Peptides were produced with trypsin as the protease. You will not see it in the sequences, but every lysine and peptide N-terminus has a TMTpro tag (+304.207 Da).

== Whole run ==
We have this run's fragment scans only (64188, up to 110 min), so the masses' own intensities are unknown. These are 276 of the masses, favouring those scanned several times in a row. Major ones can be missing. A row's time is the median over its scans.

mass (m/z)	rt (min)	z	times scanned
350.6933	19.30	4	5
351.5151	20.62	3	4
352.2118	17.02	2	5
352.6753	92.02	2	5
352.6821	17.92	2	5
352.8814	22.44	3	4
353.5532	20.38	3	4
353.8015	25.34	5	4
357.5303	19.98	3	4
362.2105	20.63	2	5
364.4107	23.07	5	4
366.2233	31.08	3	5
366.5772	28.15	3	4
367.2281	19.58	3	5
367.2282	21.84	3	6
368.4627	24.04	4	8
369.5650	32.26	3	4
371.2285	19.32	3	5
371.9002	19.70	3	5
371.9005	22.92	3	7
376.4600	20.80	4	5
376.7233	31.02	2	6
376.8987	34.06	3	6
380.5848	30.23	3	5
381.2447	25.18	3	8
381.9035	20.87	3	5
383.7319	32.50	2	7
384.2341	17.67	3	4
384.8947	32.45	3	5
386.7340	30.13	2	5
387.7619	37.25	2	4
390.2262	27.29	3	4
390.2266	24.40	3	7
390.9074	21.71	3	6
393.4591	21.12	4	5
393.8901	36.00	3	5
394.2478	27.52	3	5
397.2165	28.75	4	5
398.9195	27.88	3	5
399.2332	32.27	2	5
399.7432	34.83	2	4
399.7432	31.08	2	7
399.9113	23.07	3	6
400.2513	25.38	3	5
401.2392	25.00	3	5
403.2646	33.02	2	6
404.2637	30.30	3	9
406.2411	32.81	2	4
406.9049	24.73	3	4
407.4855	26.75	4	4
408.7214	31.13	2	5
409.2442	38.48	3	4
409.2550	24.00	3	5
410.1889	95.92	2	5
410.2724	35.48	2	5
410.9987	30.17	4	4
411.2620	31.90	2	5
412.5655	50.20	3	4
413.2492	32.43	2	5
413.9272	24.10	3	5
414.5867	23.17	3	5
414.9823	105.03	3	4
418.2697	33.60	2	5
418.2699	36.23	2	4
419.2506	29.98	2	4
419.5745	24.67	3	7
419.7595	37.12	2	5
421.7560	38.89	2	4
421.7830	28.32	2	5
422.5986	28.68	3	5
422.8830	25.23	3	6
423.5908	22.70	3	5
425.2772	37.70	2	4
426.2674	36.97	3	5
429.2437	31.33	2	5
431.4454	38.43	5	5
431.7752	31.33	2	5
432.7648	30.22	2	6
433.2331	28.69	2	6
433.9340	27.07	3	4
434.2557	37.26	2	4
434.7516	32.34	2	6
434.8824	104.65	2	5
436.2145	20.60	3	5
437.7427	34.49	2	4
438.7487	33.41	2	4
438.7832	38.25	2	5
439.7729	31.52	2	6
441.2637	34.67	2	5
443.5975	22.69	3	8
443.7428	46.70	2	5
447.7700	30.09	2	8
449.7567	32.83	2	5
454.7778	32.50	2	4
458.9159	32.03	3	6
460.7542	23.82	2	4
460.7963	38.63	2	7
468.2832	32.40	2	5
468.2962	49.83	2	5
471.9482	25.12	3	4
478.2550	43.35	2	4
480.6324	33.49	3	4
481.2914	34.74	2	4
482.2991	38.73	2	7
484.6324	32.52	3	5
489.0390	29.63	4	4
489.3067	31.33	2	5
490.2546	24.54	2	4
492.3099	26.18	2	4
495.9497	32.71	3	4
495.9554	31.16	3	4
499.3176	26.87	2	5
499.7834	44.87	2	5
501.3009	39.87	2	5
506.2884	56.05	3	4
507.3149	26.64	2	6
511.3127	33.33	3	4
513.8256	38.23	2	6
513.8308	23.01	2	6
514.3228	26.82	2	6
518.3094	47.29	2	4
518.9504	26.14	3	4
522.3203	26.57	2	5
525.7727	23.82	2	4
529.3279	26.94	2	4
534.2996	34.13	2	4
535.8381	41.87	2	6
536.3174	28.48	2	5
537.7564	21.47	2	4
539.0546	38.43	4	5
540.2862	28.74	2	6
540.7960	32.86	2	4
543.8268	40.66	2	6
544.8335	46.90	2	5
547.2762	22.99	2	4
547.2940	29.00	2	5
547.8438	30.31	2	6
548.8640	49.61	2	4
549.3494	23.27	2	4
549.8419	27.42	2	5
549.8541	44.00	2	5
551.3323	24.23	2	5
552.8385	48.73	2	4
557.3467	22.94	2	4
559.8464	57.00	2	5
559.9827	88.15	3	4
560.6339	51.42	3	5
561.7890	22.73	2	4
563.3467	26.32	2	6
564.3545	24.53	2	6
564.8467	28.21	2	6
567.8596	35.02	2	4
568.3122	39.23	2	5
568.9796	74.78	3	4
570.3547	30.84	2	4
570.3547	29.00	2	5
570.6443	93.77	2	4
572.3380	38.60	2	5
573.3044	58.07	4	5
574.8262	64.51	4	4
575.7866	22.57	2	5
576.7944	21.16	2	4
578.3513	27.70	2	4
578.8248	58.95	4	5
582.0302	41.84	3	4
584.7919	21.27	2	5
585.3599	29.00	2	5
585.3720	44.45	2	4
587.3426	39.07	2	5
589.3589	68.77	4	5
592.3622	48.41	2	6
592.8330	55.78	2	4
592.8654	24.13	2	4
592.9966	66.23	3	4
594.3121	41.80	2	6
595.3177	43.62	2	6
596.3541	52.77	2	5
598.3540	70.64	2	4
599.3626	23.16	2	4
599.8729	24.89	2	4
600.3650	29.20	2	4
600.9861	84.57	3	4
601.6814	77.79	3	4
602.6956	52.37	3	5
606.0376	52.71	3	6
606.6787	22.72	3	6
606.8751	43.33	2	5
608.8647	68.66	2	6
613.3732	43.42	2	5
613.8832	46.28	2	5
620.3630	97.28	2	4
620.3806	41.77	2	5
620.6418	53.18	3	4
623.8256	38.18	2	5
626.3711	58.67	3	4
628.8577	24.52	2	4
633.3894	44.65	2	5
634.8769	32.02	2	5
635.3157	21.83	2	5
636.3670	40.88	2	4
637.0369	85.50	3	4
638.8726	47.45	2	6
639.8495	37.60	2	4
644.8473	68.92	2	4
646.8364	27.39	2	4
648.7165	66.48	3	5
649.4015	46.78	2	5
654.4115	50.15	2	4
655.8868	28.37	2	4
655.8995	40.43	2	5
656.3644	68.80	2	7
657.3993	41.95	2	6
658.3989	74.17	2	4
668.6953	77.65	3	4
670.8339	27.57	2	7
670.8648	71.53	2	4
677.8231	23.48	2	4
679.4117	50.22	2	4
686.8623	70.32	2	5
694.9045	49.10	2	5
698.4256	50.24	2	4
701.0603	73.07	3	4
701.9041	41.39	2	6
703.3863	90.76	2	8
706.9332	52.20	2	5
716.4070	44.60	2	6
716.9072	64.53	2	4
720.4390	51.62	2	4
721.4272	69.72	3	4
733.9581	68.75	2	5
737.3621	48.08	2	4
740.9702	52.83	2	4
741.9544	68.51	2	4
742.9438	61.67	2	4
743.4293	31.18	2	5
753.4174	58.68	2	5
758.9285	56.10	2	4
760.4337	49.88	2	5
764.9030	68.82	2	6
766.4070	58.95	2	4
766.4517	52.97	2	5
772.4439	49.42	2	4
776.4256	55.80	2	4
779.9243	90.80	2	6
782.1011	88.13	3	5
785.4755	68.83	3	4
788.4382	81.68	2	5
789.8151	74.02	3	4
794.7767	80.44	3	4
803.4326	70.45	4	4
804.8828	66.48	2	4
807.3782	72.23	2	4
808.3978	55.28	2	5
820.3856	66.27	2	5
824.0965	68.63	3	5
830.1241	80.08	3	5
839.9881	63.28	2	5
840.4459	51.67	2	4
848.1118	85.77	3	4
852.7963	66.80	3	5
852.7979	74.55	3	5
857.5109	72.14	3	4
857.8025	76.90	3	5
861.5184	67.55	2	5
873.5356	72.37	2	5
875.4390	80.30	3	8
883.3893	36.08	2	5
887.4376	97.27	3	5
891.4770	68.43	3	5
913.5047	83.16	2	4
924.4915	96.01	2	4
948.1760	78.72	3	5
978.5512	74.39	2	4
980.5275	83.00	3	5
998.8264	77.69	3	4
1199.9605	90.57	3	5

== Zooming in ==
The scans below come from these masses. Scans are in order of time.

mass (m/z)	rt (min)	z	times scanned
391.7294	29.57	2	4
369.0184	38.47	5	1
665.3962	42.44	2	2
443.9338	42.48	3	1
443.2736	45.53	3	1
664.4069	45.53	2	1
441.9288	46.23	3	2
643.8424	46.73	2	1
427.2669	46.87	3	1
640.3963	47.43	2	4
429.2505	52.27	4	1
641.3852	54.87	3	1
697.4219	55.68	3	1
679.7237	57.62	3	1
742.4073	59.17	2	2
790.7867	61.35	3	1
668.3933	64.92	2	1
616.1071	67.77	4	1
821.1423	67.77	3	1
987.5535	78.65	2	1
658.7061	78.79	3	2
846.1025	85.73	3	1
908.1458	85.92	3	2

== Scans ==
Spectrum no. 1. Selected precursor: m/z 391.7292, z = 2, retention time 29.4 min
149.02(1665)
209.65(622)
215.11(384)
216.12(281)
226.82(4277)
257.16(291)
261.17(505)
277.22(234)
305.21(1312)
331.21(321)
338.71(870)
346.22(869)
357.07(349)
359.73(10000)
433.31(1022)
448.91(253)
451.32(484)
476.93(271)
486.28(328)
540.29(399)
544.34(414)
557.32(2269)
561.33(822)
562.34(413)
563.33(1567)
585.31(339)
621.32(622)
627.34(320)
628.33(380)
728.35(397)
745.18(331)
Hits: none found

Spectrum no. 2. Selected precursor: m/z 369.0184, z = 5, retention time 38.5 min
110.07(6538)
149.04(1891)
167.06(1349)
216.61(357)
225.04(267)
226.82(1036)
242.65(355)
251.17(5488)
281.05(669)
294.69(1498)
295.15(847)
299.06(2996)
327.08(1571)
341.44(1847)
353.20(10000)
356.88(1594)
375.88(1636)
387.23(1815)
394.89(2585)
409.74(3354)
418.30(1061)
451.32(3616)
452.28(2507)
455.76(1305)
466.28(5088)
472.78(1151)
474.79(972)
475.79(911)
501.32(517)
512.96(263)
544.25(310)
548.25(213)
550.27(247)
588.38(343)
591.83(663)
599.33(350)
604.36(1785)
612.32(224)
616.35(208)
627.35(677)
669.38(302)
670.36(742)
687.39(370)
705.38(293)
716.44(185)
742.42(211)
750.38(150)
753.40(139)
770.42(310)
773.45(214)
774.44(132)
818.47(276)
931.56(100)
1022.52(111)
Hits:
1) REDLLHGGAHK [secure, 99%]
Marked peaks: [(451.32, "y(1)"), (588.38, "y(2)"), (294.69, "y(2)++"), (716.44, "y(4)"), (773.45, "y(5)"), (387.23, "y(5)++"), (455.76, "y(6)++"), (705.38, "b(3)"), (353.20, "b(3)++"), (818.47, "b(4)"), (409.74, "b(4)++"), (931.56, "b(5)"), (466.28, "b(5)++"), (356.88, "b(6)+++"), (375.88, "b(7)+++"), (591.83, "b(8)++"), (394.89, "b(8)+++"), (627.35, "b(9)++"), (110.07, "immonium H")]

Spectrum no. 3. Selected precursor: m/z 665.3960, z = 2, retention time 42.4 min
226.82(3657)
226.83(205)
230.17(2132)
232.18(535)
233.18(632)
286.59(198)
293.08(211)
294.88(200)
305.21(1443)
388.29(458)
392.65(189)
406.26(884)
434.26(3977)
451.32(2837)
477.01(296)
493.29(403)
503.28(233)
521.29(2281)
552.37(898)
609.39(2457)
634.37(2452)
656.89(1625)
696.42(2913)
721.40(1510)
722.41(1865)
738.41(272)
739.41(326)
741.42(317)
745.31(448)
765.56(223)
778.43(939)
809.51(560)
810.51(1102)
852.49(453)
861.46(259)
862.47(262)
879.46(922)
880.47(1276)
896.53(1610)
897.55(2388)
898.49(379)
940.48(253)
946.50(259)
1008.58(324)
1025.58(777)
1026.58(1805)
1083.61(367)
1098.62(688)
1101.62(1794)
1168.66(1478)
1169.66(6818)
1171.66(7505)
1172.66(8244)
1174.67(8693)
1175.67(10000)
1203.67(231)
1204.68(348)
Hits:
1) ESLSGTK [secure, 99%]
Marked peaks: [(451.32, "y(1)"), (552.37, "y(2)"), (609.39, "y(3)"), (696.42, "y(4)"), (809.51, "y(5)"), (896.53, "y(6)"), (434.26, "b(1)"), (521.29, "b(2)"), (634.37, "b(3)"), (721.40, "b(4)"), (778.43, "b(5)"), (503.28, "b(2)-H2O"), (861.46, "b(6)-H2O"), (406.26, "a(1)"), (493.29, "a(2)"), (305.21, "tag ion")]

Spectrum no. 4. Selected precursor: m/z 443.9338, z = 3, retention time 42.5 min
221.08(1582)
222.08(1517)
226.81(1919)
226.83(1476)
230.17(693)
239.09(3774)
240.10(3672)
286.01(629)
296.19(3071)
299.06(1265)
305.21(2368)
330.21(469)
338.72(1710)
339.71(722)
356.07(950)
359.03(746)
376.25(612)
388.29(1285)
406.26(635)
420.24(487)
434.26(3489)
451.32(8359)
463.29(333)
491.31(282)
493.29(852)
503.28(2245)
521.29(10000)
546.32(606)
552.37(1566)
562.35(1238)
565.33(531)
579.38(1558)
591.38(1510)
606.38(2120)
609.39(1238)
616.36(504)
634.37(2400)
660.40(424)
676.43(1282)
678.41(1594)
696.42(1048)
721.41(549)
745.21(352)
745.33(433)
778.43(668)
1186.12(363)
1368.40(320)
The same neutral mass as scan 3, in a different charge state and at about the same time. Recurring here: that scan's b(2), b(3), b(4), b(5), y(1), y(2), y(3) and y(4).
Hits:
1) ESLSGTK [secure, 99%]
Marked peaks: [(451.32, "y(1)"), (552.37, "y(2)"), (609.39, "y(3)"), (696.42, "y(4)"), (434.26, "b(1)"), (521.29, "b(2)"), (634.37, "b(3)"), (721.41, "b(4)"), (778.43, "b(5)"), (591.38, "y(3)-H2O"), (296.19, "y(3)-H2O++"), (678.41, "y(4)-H2O"), (339.71, "y(4)-H2O++"), (503.28, "b(2)-H2O"), (616.36, "b(3)-H2O"), (406.26, "a(1)"), (493.29, "a(2)"), (606.38, "a(3)"), (305.21, "tag ion")]

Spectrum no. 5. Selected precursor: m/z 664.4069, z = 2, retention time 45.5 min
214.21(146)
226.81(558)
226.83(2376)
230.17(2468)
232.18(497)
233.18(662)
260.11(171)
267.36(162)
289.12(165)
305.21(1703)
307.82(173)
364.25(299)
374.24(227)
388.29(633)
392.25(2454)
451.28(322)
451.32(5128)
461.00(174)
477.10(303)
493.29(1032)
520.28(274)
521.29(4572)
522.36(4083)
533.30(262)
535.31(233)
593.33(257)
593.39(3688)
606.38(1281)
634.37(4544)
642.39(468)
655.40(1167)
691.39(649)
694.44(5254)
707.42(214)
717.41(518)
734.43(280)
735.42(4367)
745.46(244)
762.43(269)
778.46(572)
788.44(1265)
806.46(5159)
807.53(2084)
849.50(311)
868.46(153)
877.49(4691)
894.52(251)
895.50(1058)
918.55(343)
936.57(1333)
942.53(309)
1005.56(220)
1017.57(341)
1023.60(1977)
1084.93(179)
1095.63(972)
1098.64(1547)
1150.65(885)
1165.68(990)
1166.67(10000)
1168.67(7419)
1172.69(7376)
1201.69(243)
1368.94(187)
Hits:
1) SEITAAK [secure, 99%]
Marked peaks: [(451.32, "y(1)"), (522.36, "y(2)"), (593.39, "y(3)"), (694.44, "y(4)"), (807.53, "y(5)"), (936.57, "y(6)"), (392.25, "b(1)"), (521.29, "b(2)"), (634.37, "b(3)"), (735.42, "b(4)"), (806.46, "b(5)"), (877.49, "b(6)"), (918.55, "y(6)-H2O"), (717.41, "b(4)-H2O"), (788.44, "b(5)-H2O"), (364.25, "a(1)"), (493.29, "a(2)"), (606.38, "a(3)"), (707.42, "a(4)"), (778.46, "a(5)"), (849.50, "a(6)"), (655.40, "precursor-H2O++"), (305.21, "tag ion")]

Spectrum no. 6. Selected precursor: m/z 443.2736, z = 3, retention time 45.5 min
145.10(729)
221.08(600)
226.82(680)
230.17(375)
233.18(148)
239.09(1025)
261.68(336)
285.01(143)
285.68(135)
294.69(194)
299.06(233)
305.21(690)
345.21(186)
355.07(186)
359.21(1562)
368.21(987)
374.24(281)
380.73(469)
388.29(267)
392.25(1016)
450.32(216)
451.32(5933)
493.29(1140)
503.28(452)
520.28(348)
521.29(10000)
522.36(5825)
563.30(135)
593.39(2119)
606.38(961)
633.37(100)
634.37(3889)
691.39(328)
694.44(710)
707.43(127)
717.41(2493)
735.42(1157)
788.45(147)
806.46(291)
Same neutral mass as scan 5, at another charge and at about the same time. Shared peaks include scan 5's b(2), b(3), b(4), b(5), y(1), y(2), y(3) and y(4).
Hits:
1) SEITAAK [secure, 99%]
Marked peaks: [(451.32, "y(1)"), (522.36, "y(2)"), (261.68, "y(2)++"), (593.39, "y(3)"), (694.44, "y(4)"), (392.25, "b(1)"), (521.29, "b(2)"), (634.37, "b(3)"), (735.42, "b(4)"), (806.46, "b(5)"), (503.28, "b(2)-H2O"), (717.41, "b(4)-H2O"), (788.45, "b(5)-H2O"), (493.29, "a(2)"), (606.38, "a(3)"), (707.43, "a(4)"), (305.21, "tag ion")]

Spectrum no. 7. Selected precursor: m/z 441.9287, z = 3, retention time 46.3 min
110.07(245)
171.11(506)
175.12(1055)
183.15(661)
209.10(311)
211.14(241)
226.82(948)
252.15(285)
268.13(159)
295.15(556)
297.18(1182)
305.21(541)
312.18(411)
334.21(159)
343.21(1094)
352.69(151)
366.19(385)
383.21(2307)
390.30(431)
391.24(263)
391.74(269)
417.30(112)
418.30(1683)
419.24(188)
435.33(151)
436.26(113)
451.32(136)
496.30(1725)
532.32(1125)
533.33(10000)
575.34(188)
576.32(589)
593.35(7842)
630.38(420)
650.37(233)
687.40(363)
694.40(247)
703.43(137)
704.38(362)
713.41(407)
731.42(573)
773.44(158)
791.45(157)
Hits:
1) LDPTPIAHR [secure, 99%]
Marked peaks: [(175.12, "y(1)"), (312.18, "y(2)"), (383.21, "y(3)"), (496.30, "y(4)"), (593.35, "y(5)"), (297.18, "y(5)++"), (694.40, "y(6)"), (791.45, "y(7)"), (418.30, "b(1)"), (533.33, "b(2)"), (630.38, "b(3)"), (731.42, "b(4)"), (295.15, "y(2)-NH3"), (366.19, "y(3)-NH3"), (576.32, "y(5)-NH3"), (773.44, "y(7)-H2O"), (713.41, "b(4)-H2O"), (390.30, "a(1)"), (703.43, "a(4)"), (183.15, "internal PI-CO"), (209.10, "internal AH"), (211.14, "internal PI"), (419.24, "internal PIAH"), (110.07, "immonium H"), (305.21, "tag ion")]

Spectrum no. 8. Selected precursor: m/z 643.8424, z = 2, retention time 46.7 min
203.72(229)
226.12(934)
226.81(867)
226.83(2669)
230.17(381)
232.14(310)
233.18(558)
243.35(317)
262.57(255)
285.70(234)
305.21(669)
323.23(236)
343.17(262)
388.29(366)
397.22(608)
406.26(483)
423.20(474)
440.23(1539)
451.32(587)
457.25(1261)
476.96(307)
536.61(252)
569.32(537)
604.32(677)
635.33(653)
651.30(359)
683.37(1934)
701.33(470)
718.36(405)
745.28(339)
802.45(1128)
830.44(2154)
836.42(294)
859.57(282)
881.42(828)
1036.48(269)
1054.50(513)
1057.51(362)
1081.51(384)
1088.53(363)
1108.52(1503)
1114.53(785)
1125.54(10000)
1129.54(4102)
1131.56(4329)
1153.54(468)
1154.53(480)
Hits:
1) TYNFPQGR [secure, 99%]
Marked peaks: [(232.14, "y(2)"), (457.25, "y(4)"), (604.32, "y(5)"), (718.36, "y(6)"), (881.42, "y(7)"), (406.26, "b(1)"), (569.32, "b(2)"), (683.37, "b(3)"), (830.44, "b(4)"), (343.17, "y(3)-NH3"), (440.23, "y(4)-NH3"), (701.33, "y(6)-NH3"), (635.33, "precursor-NH3++"), (305.21, "tag ion")]

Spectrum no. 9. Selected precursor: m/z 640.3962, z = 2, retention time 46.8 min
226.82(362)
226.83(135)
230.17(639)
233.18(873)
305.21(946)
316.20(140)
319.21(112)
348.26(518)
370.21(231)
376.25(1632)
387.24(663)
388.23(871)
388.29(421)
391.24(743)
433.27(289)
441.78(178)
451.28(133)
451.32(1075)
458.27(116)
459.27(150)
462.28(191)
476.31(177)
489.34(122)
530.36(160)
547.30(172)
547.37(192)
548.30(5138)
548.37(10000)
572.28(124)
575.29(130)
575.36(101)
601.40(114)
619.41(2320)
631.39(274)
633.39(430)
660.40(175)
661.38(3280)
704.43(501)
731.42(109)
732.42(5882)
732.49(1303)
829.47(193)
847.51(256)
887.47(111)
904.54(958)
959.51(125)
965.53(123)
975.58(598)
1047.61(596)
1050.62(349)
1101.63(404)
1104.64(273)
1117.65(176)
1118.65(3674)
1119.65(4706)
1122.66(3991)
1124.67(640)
Hits:
1) AGDIAPK [secure, 99%]
Marked peaks: [(451.32, "y(1)"), (548.37, "y(2)"), (619.41, "y(3)"), (732.49, "y(4)"), (904.54, "y(6)"), (376.25, "b(1)"), (433.27, "b(2)"), (548.30, "b(3)"), (661.38, "b(4)"), (732.42, "b(5)"), (829.47, "b(6)"), (530.36, "y(2)-H2O"), (601.40, "y(3)-H2O"), (348.26, "a(1)"), (633.39, "a(4)"), (704.43, "a(5)"), (631.39, "precursor-H2O++"), (305.21, "tag ion")]

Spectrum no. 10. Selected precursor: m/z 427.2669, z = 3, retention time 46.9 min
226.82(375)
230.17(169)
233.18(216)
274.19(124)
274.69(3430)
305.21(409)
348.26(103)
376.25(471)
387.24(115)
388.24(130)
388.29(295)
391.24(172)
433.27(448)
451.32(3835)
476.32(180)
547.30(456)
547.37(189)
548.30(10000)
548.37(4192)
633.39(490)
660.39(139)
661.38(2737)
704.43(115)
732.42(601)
Same neutral mass as scan 9, in a different charge state and at about the same time. The peaks in common include scan 9's b(1), b(2), b(3), b(4), b(5), y(1) and y(2).
Hits:
1) AGDIAPK [secure, 98%]
Marked peaks: [(451.32, "y(1)"), (548.37, "y(2)"), (274.69, "y(2)++"), (376.25, "b(1)"), (433.27, "b(2)"), (548.30, "b(3)"), (661.38, "b(4)"), (732.42, "b(5)"), (348.26, "a(1)"), (633.39, "a(4)"), (704.43, "a(5)"), (305.21, "tag ion")]

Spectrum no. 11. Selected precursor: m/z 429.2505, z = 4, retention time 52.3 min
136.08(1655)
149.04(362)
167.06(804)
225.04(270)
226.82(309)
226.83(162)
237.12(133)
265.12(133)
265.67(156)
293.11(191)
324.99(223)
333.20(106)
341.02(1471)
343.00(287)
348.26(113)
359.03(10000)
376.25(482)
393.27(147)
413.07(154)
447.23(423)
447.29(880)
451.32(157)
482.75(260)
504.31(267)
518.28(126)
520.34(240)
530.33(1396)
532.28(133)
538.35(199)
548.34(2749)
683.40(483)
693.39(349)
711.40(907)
Hits:
1) RGEMDAVISK [probable, 90%]
Marked peaks: [(451.32, "y(1)"), (538.35, "y(2)"), (447.23, "b(5)++"), (482.75, "b(6)++"), (532.28, "b(7)++"), (520.34, "y(2)-H2O")]

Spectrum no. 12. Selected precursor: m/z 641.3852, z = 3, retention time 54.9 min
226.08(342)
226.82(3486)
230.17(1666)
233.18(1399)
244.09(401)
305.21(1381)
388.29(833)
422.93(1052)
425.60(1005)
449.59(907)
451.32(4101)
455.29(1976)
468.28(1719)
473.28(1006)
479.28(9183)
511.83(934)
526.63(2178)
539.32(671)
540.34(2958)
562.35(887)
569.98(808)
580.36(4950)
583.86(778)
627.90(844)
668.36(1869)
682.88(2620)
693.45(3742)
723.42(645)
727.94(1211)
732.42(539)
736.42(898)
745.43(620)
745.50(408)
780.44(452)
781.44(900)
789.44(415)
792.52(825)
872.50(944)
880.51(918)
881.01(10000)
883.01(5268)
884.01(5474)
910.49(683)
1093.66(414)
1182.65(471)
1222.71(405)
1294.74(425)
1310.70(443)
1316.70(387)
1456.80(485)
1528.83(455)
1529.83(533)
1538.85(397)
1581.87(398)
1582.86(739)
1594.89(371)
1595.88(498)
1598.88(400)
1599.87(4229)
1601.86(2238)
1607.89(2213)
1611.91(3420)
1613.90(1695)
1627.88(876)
Hits:
1) YAELEKEK [secure, 99%]
Marked peaks: [(451.32, "y(1)"), (580.36, "y(2)"), (627.90, "y(5)++"), (727.94, "y(7)++"), (468.28, "b(1)"), (539.32, "b(2)"), (668.36, "b(3)"), (781.44, "b(4)"), (910.49, "b(5)"), (736.42, "b(7)++"), (562.35, "y(2)-H2O"), (305.21, "tag ion")]

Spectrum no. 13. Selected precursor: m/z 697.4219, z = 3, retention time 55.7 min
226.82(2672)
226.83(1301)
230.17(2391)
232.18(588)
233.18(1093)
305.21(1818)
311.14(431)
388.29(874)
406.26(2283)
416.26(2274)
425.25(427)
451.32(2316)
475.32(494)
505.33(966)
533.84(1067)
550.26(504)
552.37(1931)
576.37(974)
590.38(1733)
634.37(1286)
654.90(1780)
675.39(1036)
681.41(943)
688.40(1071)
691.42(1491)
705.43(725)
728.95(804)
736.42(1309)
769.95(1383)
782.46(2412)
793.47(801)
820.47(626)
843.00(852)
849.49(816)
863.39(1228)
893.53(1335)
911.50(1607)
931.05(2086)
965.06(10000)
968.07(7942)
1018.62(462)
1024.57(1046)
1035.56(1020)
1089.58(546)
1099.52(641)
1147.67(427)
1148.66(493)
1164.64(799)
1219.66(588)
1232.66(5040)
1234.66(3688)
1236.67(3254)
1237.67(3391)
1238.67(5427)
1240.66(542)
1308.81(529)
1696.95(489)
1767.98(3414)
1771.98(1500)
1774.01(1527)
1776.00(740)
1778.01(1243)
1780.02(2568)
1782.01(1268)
Hits:
1) TVEKLETETK [secure, 99%]
Marked peaks: [(451.32, "y(1)"), (552.37, "y(2)"), (681.41, "y(3)"), (782.46, "y(4)"), (911.50, "y(5)"), (1024.57, "y(6)"), (728.95, "y(7)++"), (793.47, "y(8)++"), (843.00, "y(9)++"), (406.26, "b(1)"), (505.33, "b(2)"), (634.37, "b(3)"), (533.84, "b(4)++"), (590.38, "b(5)++"), (1308.81, "b(6)"), (654.90, "b(6)++"), (705.43, "b(7)++"), (769.95, "b(8)++"), (820.47, "b(9)++"), (691.42, "precursor-H2O+++"), (305.21, "tag ion")]
Likely interfering peptide: TASTALEGIAR [z=2] - y(4) 416.26, b(5) 736.42, b(6) 849.49, b(8) 1035.56, b(9) 1148.66

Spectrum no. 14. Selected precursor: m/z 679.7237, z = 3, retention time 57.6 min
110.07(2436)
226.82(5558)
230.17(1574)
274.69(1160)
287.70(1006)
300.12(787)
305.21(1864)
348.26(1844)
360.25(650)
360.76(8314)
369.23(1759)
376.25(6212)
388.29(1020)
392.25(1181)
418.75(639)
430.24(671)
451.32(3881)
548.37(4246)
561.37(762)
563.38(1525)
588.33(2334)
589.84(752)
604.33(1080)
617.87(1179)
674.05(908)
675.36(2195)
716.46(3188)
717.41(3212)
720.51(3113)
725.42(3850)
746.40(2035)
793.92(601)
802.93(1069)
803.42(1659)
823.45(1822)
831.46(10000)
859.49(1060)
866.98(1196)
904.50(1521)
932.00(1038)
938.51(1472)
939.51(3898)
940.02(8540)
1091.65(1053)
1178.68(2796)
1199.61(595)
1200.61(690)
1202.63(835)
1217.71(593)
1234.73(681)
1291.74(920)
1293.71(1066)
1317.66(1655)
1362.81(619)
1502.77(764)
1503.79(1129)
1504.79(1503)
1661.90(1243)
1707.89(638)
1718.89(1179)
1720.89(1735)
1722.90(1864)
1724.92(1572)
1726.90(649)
Hits:
1) APDSALSGAAGDLRK [secure, 99%]
Marked peaks: [(451.32, "y(1)"), (720.51, "y(3)"), (360.76, "y(3)++"), (1091.65, "y(8)"), (1178.68, "y(9)"), (589.84, "y(9)++"), (1362.81, "y(11)"), (725.42, "y(12)++"), (1661.90, "y(14)"), (831.46, "y(14)++"), (376.25, "b(1)"), (588.33, "b(3)"), (675.36, "b(4)"), (746.40, "b(5)"), (859.49, "b(6)"), (1202.63, "b(11)"), (1317.66, "b(12)"), (793.92, "b(14)++"), (348.26, "a(1)"), (674.05, "precursor-NH3+++"), (300.12, "internal PDS"), (305.21, "tag ion")]

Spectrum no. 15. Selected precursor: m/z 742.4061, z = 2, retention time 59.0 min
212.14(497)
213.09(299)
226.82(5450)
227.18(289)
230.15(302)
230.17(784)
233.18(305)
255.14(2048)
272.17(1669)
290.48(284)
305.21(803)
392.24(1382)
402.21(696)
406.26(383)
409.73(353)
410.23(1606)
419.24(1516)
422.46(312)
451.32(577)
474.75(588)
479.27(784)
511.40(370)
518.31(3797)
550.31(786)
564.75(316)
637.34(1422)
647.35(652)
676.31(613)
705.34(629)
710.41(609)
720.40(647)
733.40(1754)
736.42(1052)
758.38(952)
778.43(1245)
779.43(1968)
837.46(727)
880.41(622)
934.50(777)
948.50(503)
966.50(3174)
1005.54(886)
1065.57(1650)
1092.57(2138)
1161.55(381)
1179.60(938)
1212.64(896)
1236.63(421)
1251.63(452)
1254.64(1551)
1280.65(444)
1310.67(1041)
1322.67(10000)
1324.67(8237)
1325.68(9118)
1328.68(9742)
Hits:
1) SSASVTEVFPR [secure, 99%]
Marked peaks: [(272.17, "y(2)"), (419.24, "y(3)"), (518.31, "y(4)"), (647.35, "y(5)"), (934.50, "y(8)"), (1005.54, "y(9)"), (1092.57, "y(10)"), (392.24, "b(1)"), (479.27, "b(2)"), (550.31, "b(3)"), (637.34, "b(4)"), (736.42, "b(5)"), (837.46, "b(6)"), (966.50, "b(7)"), (1065.57, "b(8)"), (1212.64, "b(9)"), (255.14, "y(2)-NH3"), (402.21, "y(3)-NH3"), (948.50, "b(7)-H2O"), (733.40, "precursor-H2O++"), (305.21, "tag ion")]

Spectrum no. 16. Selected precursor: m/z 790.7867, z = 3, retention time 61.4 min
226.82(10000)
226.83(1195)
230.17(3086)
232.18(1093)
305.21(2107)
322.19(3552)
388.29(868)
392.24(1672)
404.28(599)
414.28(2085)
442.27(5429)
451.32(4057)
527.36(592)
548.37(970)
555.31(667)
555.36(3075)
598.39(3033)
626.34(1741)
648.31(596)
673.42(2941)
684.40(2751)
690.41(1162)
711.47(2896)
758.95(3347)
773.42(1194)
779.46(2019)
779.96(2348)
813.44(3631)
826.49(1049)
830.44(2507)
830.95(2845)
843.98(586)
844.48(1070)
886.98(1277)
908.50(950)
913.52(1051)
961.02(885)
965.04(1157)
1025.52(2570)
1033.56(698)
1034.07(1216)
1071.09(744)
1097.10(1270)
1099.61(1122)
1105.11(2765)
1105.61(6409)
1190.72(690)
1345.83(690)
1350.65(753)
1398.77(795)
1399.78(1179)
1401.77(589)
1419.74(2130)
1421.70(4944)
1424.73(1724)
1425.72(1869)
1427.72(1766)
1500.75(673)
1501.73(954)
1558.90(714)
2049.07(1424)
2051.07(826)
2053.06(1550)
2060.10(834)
Hits:
1) HIEEPDKSDIFK [secure, 99%]
Marked peaks: [(451.32, "y(1)"), (598.39, "y(2)"), (711.47, "y(3)"), (826.49, "y(4)"), (913.52, "y(5)"), (1345.83, "y(6)"), (673.42, "y(6)++"), (779.46, "y(8)++"), (843.98, "y(9)++"), (908.50, "y(10)++"), (965.04, "y(11)++"), (442.27, "b(1)"), (555.36, "b(2)"), (684.40, "b(3)"), (813.44, "b(4)"), (1025.52, "b(6)"), (830.44, "b(9)++"), (886.98, "b(10)++"), (414.28, "a(1)"), (527.36, "a(2)"), (305.21, "tag ion"), (779.96, "y(8)++ isotope"), (830.95, "b(9)++ isotope"), (844.48, "y(9)++ isotope")]

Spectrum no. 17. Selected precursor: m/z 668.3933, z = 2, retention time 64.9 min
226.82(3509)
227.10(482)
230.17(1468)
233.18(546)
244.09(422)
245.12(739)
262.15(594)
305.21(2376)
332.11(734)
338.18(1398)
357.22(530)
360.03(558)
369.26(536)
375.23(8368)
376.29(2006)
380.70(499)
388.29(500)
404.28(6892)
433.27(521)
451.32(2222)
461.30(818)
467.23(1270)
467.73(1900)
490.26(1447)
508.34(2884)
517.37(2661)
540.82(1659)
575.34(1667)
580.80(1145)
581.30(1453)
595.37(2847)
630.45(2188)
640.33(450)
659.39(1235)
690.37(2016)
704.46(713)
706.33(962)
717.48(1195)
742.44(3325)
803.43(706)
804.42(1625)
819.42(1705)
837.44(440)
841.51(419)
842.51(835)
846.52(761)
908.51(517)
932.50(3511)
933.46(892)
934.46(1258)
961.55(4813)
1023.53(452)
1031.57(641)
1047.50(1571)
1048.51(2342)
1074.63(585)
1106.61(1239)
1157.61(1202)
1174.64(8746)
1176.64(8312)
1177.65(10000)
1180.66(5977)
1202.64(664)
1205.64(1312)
Hits:
1) VILSEDLSR [secure, 99%]
Marked peaks: [(262.15, "y(2)"), (375.23, "y(3)"), (490.26, "y(4)"), (706.33, "y(6)"), (819.42, "y(7)"), (932.50, "y(8)"), (404.28, "b(1)"), (517.37, "b(2)"), (630.45, "b(3)"), (717.48, "b(4)"), (846.52, "b(5)"), (961.55, "b(6)"), (1074.63, "b(7)"), (245.12, "y(2)-NH3"), (357.22, "y(3)-H2O"), (376.29, "a(1)"), (659.39, "precursor-H2O++"), (332.11, "internal SED"), (305.21, "tag ion")]
Likely interfering peptide: VGNDNENLVFSGK [z=3] - y(1) 451.32, b(2) 461.30, y(2) 508.34, b(3) 575.34, y(3) 595.37, b(4) 690.37, y(4) 742.44, b(5) 804.42, y(5) 841.51, b(6) 933.46, b(7) 1047.50

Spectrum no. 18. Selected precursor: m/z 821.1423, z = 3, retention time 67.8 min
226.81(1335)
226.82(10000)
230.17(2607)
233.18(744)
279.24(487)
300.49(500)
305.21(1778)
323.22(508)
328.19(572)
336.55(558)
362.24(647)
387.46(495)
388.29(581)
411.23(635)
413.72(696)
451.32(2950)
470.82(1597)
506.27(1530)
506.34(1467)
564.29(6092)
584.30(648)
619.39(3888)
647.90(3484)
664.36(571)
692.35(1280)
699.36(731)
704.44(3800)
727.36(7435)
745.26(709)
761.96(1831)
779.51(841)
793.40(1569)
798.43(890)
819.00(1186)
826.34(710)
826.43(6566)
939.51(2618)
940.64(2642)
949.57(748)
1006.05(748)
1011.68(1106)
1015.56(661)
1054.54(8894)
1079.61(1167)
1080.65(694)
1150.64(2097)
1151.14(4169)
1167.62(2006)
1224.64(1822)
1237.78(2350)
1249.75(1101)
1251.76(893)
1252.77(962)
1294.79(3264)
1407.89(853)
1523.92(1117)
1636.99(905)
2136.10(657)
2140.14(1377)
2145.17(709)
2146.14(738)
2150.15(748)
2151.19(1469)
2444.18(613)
Hits:
1) GSDYVIDLGPEAGKK [secure, 99%]
Marked peaks: [(451.32, "y(1)"), (940.64, "y(3)"), (470.82, "y(3)++"), (1011.68, "y(4)"), (506.34, "y(4)++"), (1237.78, "y(6)"), (619.39, "y(6)++"), (1294.79, "y(7)"), (647.90, "y(7)++"), (1407.89, "y(8)"), (704.44, "y(8)++"), (761.96, "y(9)++"), (949.57, "y(12)++"), (362.24, "b(1)"), (564.29, "b(3)"), (727.36, "b(4)"), (826.43, "b(5)"), (939.51, "b(6)"), (1054.54, "b(7)"), (1167.62, "b(8)"), (1224.64, "b(9)"), (1006.05, "b(14)++"), (699.36, "a(4)"), (798.43, "a(5)"), (328.19, "internal VID"), (305.21, "tag ion")]

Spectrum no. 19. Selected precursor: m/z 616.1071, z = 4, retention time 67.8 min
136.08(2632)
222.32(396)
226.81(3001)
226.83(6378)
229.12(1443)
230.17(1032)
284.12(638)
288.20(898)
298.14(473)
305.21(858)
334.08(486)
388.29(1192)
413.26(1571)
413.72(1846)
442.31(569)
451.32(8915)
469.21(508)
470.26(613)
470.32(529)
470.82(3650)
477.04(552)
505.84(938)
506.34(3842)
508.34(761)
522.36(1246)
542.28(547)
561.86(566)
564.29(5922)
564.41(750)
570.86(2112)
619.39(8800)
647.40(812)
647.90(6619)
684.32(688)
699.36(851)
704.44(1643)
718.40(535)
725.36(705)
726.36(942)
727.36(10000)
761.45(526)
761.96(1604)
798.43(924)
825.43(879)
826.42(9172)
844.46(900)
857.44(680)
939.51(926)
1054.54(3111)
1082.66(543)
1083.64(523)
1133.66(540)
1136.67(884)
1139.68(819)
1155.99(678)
Same neutral mass as scan 18, at another charge and at about the same time. Shared peaks include scan 18's b(7), y(1), y(3)++, y(4)++, y(6)++, y(7)++, y(8)++ and y(9)++.
Hits:
1) GSDYVIDLGPEAGKK [secure, 99%]
Marked peaks: [(451.32, "y(1)"), (442.31, "y(2)++"), (470.82, "y(3)++"), (506.34, "y(4)++"), (570.86, "y(5)++"), (619.39, "y(6)++"), (413.26, "y(6)+++"), (647.90, "y(7)++"), (704.44, "y(8)++"), (761.96, "y(9)++"), (564.29, "b(3)"), (727.36, "b(4)"), (826.42, "b(5)"), (939.51, "b(6)"), (1054.54, "b(7)"), (561.86, "y(5)-H2O++"), (699.36, "a(4)"), (798.43, "a(5)"), (229.12, "internal ID"), (284.12, "internal GPE"), (298.14, "internal PEA"), (136.08, "immonium Y"), (305.21, "tag ion")]

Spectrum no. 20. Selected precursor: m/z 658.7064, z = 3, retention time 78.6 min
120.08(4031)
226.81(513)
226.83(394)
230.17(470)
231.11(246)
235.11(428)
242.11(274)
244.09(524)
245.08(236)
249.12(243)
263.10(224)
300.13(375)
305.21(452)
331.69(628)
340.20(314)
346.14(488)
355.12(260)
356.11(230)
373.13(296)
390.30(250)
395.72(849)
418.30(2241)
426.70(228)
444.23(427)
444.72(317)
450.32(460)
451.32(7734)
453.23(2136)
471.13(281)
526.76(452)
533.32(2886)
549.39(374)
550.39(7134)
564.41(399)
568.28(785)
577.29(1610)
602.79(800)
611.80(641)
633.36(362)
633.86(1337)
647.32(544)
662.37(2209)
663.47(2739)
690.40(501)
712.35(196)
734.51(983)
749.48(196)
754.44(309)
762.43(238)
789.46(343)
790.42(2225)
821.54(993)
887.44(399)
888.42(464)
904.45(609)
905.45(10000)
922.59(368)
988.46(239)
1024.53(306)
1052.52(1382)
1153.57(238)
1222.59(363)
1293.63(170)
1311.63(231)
Hits:
1) IDEQDFTSALVK [secure, 99%]
Marked peaks: [(451.32, "y(1)"), (550.39, "y(2)"), (663.47, "y(3)"), (734.51, "y(4)"), (821.54, "y(5)"), (922.59, "y(6)"), (418.30, "b(1)"), (533.32, "b(2)"), (662.37, "b(3)"), (790.42, "b(4)"), (905.45, "b(5)"), (1052.52, "b(6)"), (1153.57, "b(7)"), (1311.63, "b(9)"), (887.44, "b(5)-H2O"), (888.42, "b(5)-NH3"), (1222.59, "b(8)-H2O"), (1293.63, "b(9)-H2O"), (390.30, "a(1)"), (762.43, "a(4)"), (1024.53, "a(6)"), (231.11, "internal FT-H2O"), (235.11, "internal DF-CO"), (244.09, "internal QD"), (245.08, "internal DE"), (249.12, "internal FT"), (263.10, "internal DF"), (355.12, "internal DEQ-H2O"), (373.13, "internal DEQ"), (120.08, "immonium F"), (305.21, "tag ion")]

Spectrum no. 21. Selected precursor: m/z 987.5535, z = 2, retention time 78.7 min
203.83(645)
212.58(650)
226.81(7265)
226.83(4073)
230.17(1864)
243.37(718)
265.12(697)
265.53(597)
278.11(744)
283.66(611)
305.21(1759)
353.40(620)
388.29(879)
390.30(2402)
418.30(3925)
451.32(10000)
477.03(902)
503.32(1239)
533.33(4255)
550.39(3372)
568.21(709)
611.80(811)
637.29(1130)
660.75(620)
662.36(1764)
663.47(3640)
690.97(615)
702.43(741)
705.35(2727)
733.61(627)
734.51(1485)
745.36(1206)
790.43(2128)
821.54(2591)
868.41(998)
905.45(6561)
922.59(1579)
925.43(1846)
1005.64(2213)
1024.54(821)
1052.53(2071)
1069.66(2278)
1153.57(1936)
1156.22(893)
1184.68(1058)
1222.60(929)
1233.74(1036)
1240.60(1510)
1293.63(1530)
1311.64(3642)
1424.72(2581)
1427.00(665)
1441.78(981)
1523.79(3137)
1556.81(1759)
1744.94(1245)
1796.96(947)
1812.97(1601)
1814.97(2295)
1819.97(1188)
The same neutral mass as scan 20, at another charge and at about the same time. Recurring here: that scan's b(7), b(9), y(1), y(2), y(3), y(4), y(5) and y(6).
Hits:
1) IDEQDFTSALVK [secure, 99%]
Marked peaks: [(451.32, "y(1)"), (550.39, "y(2)"), (663.47, "y(3)"), (734.51, "y(4)"), (821.54, "y(5)"), (922.59, "y(6)"), (1069.66, "y(7)"), (1184.68, "y(8)"), (1441.78, "y(10)"), (1556.81, "y(11)"), (418.30, "b(1)"), (533.33, "b(2)"), (662.36, "b(3)"), (790.43, "b(4)"), (905.45, "b(5)"), (1052.53, "b(6)"), (1153.57, "b(7)"), (1240.60, "b(8)"), (1311.64, "b(9)"), (1424.72, "b(10)"), (1523.79, "b(11)"), (1222.60, "b(8)-H2O"), (1293.63, "b(9)-H2O"), (390.30, "a(1)"), (305.21, "tag ion")]

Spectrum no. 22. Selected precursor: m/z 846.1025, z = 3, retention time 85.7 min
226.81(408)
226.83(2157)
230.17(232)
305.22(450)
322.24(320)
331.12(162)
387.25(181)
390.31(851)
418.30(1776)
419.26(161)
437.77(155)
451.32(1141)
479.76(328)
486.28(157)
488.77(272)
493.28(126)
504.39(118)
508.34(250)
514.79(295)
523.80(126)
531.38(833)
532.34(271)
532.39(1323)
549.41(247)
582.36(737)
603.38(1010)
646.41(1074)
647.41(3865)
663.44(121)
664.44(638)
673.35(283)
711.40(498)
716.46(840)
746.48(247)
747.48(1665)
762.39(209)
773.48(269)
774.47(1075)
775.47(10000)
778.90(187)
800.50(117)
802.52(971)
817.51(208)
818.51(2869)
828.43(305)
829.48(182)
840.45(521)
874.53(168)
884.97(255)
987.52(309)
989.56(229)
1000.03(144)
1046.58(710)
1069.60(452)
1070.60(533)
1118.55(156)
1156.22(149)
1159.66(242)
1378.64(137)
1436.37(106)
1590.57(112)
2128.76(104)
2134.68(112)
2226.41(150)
Hits:
1) NLALGTDGIGSDMFEEMK [secure, 99%]
Marked peaks: [(451.32, "y(1)"), (582.36, "y(2)"), (711.40, "y(3)"), (840.45, "y(4)"), (987.52, "y(5)"), (1118.55, "y(6)"), (532.34, "b(2)"), (603.38, "b(3)"), (716.46, "b(4)"), (773.48, "b(5)"), (874.53, "b(6)"), (989.56, "b(7)"), (1046.58, "b(8)"), (1159.66, "b(9)"), (305.22, "tag ion")]

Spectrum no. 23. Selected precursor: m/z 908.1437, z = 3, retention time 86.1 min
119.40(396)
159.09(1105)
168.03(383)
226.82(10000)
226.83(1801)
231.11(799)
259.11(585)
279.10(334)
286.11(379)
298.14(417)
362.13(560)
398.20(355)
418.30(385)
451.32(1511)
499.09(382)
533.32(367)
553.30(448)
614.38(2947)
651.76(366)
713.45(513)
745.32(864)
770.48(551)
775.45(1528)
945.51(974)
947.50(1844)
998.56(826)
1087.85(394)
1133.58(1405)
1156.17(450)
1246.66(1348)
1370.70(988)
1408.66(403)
Hits:
1) IDELN(+0.98)GWIYDTVNNGVYK [probable, 95%]
Marked peaks: [(451.32, "y(1)"), (614.38, "y(2)"), (713.45, "y(3)"), (770.48, "y(4)"), (998.56, "y(6)"), (418.30, "b(1)"), (533.32, "b(2)"), (775.45, "b(4)"), (947.50, "b(6)"), (1133.58, "b(7)"), (1246.66, "b(8)"), (279.10, "internal YD"), (286.11, "internal NNG"), (159.09, "immonium W")]

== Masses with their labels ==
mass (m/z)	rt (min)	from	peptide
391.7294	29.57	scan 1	not assigned
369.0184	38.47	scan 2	REDLLHGGAHK
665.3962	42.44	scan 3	ESLSGTK
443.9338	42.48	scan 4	ESLSGTK
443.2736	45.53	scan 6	SEITAAK
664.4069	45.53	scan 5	SEITAAK
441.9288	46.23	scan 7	LDPTPIAHR
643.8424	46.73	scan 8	TYNFPQGR
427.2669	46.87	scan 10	AGDIAPK
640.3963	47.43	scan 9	AGDIAPK
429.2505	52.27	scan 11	RGEMDAVISK
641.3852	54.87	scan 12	YAELEKEK
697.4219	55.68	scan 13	TVEKLETETK
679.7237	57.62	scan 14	APDSALSGAAGDLRK
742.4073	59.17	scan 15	SSASVTEVFPR
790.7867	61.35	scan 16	HIEEPDKSDIFK
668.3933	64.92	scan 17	VILSEDLSR
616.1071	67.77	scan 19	GSDYVIDLGPEAGKK
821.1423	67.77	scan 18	GSDYVIDLGPEAGKK
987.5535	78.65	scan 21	IDEQDFTSALVK
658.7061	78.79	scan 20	IDEQDFTSALVK
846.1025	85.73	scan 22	NLALGTDGIGSDMFEEMK
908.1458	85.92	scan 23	IDELN(+0.98)GWIYDTVNNGVYK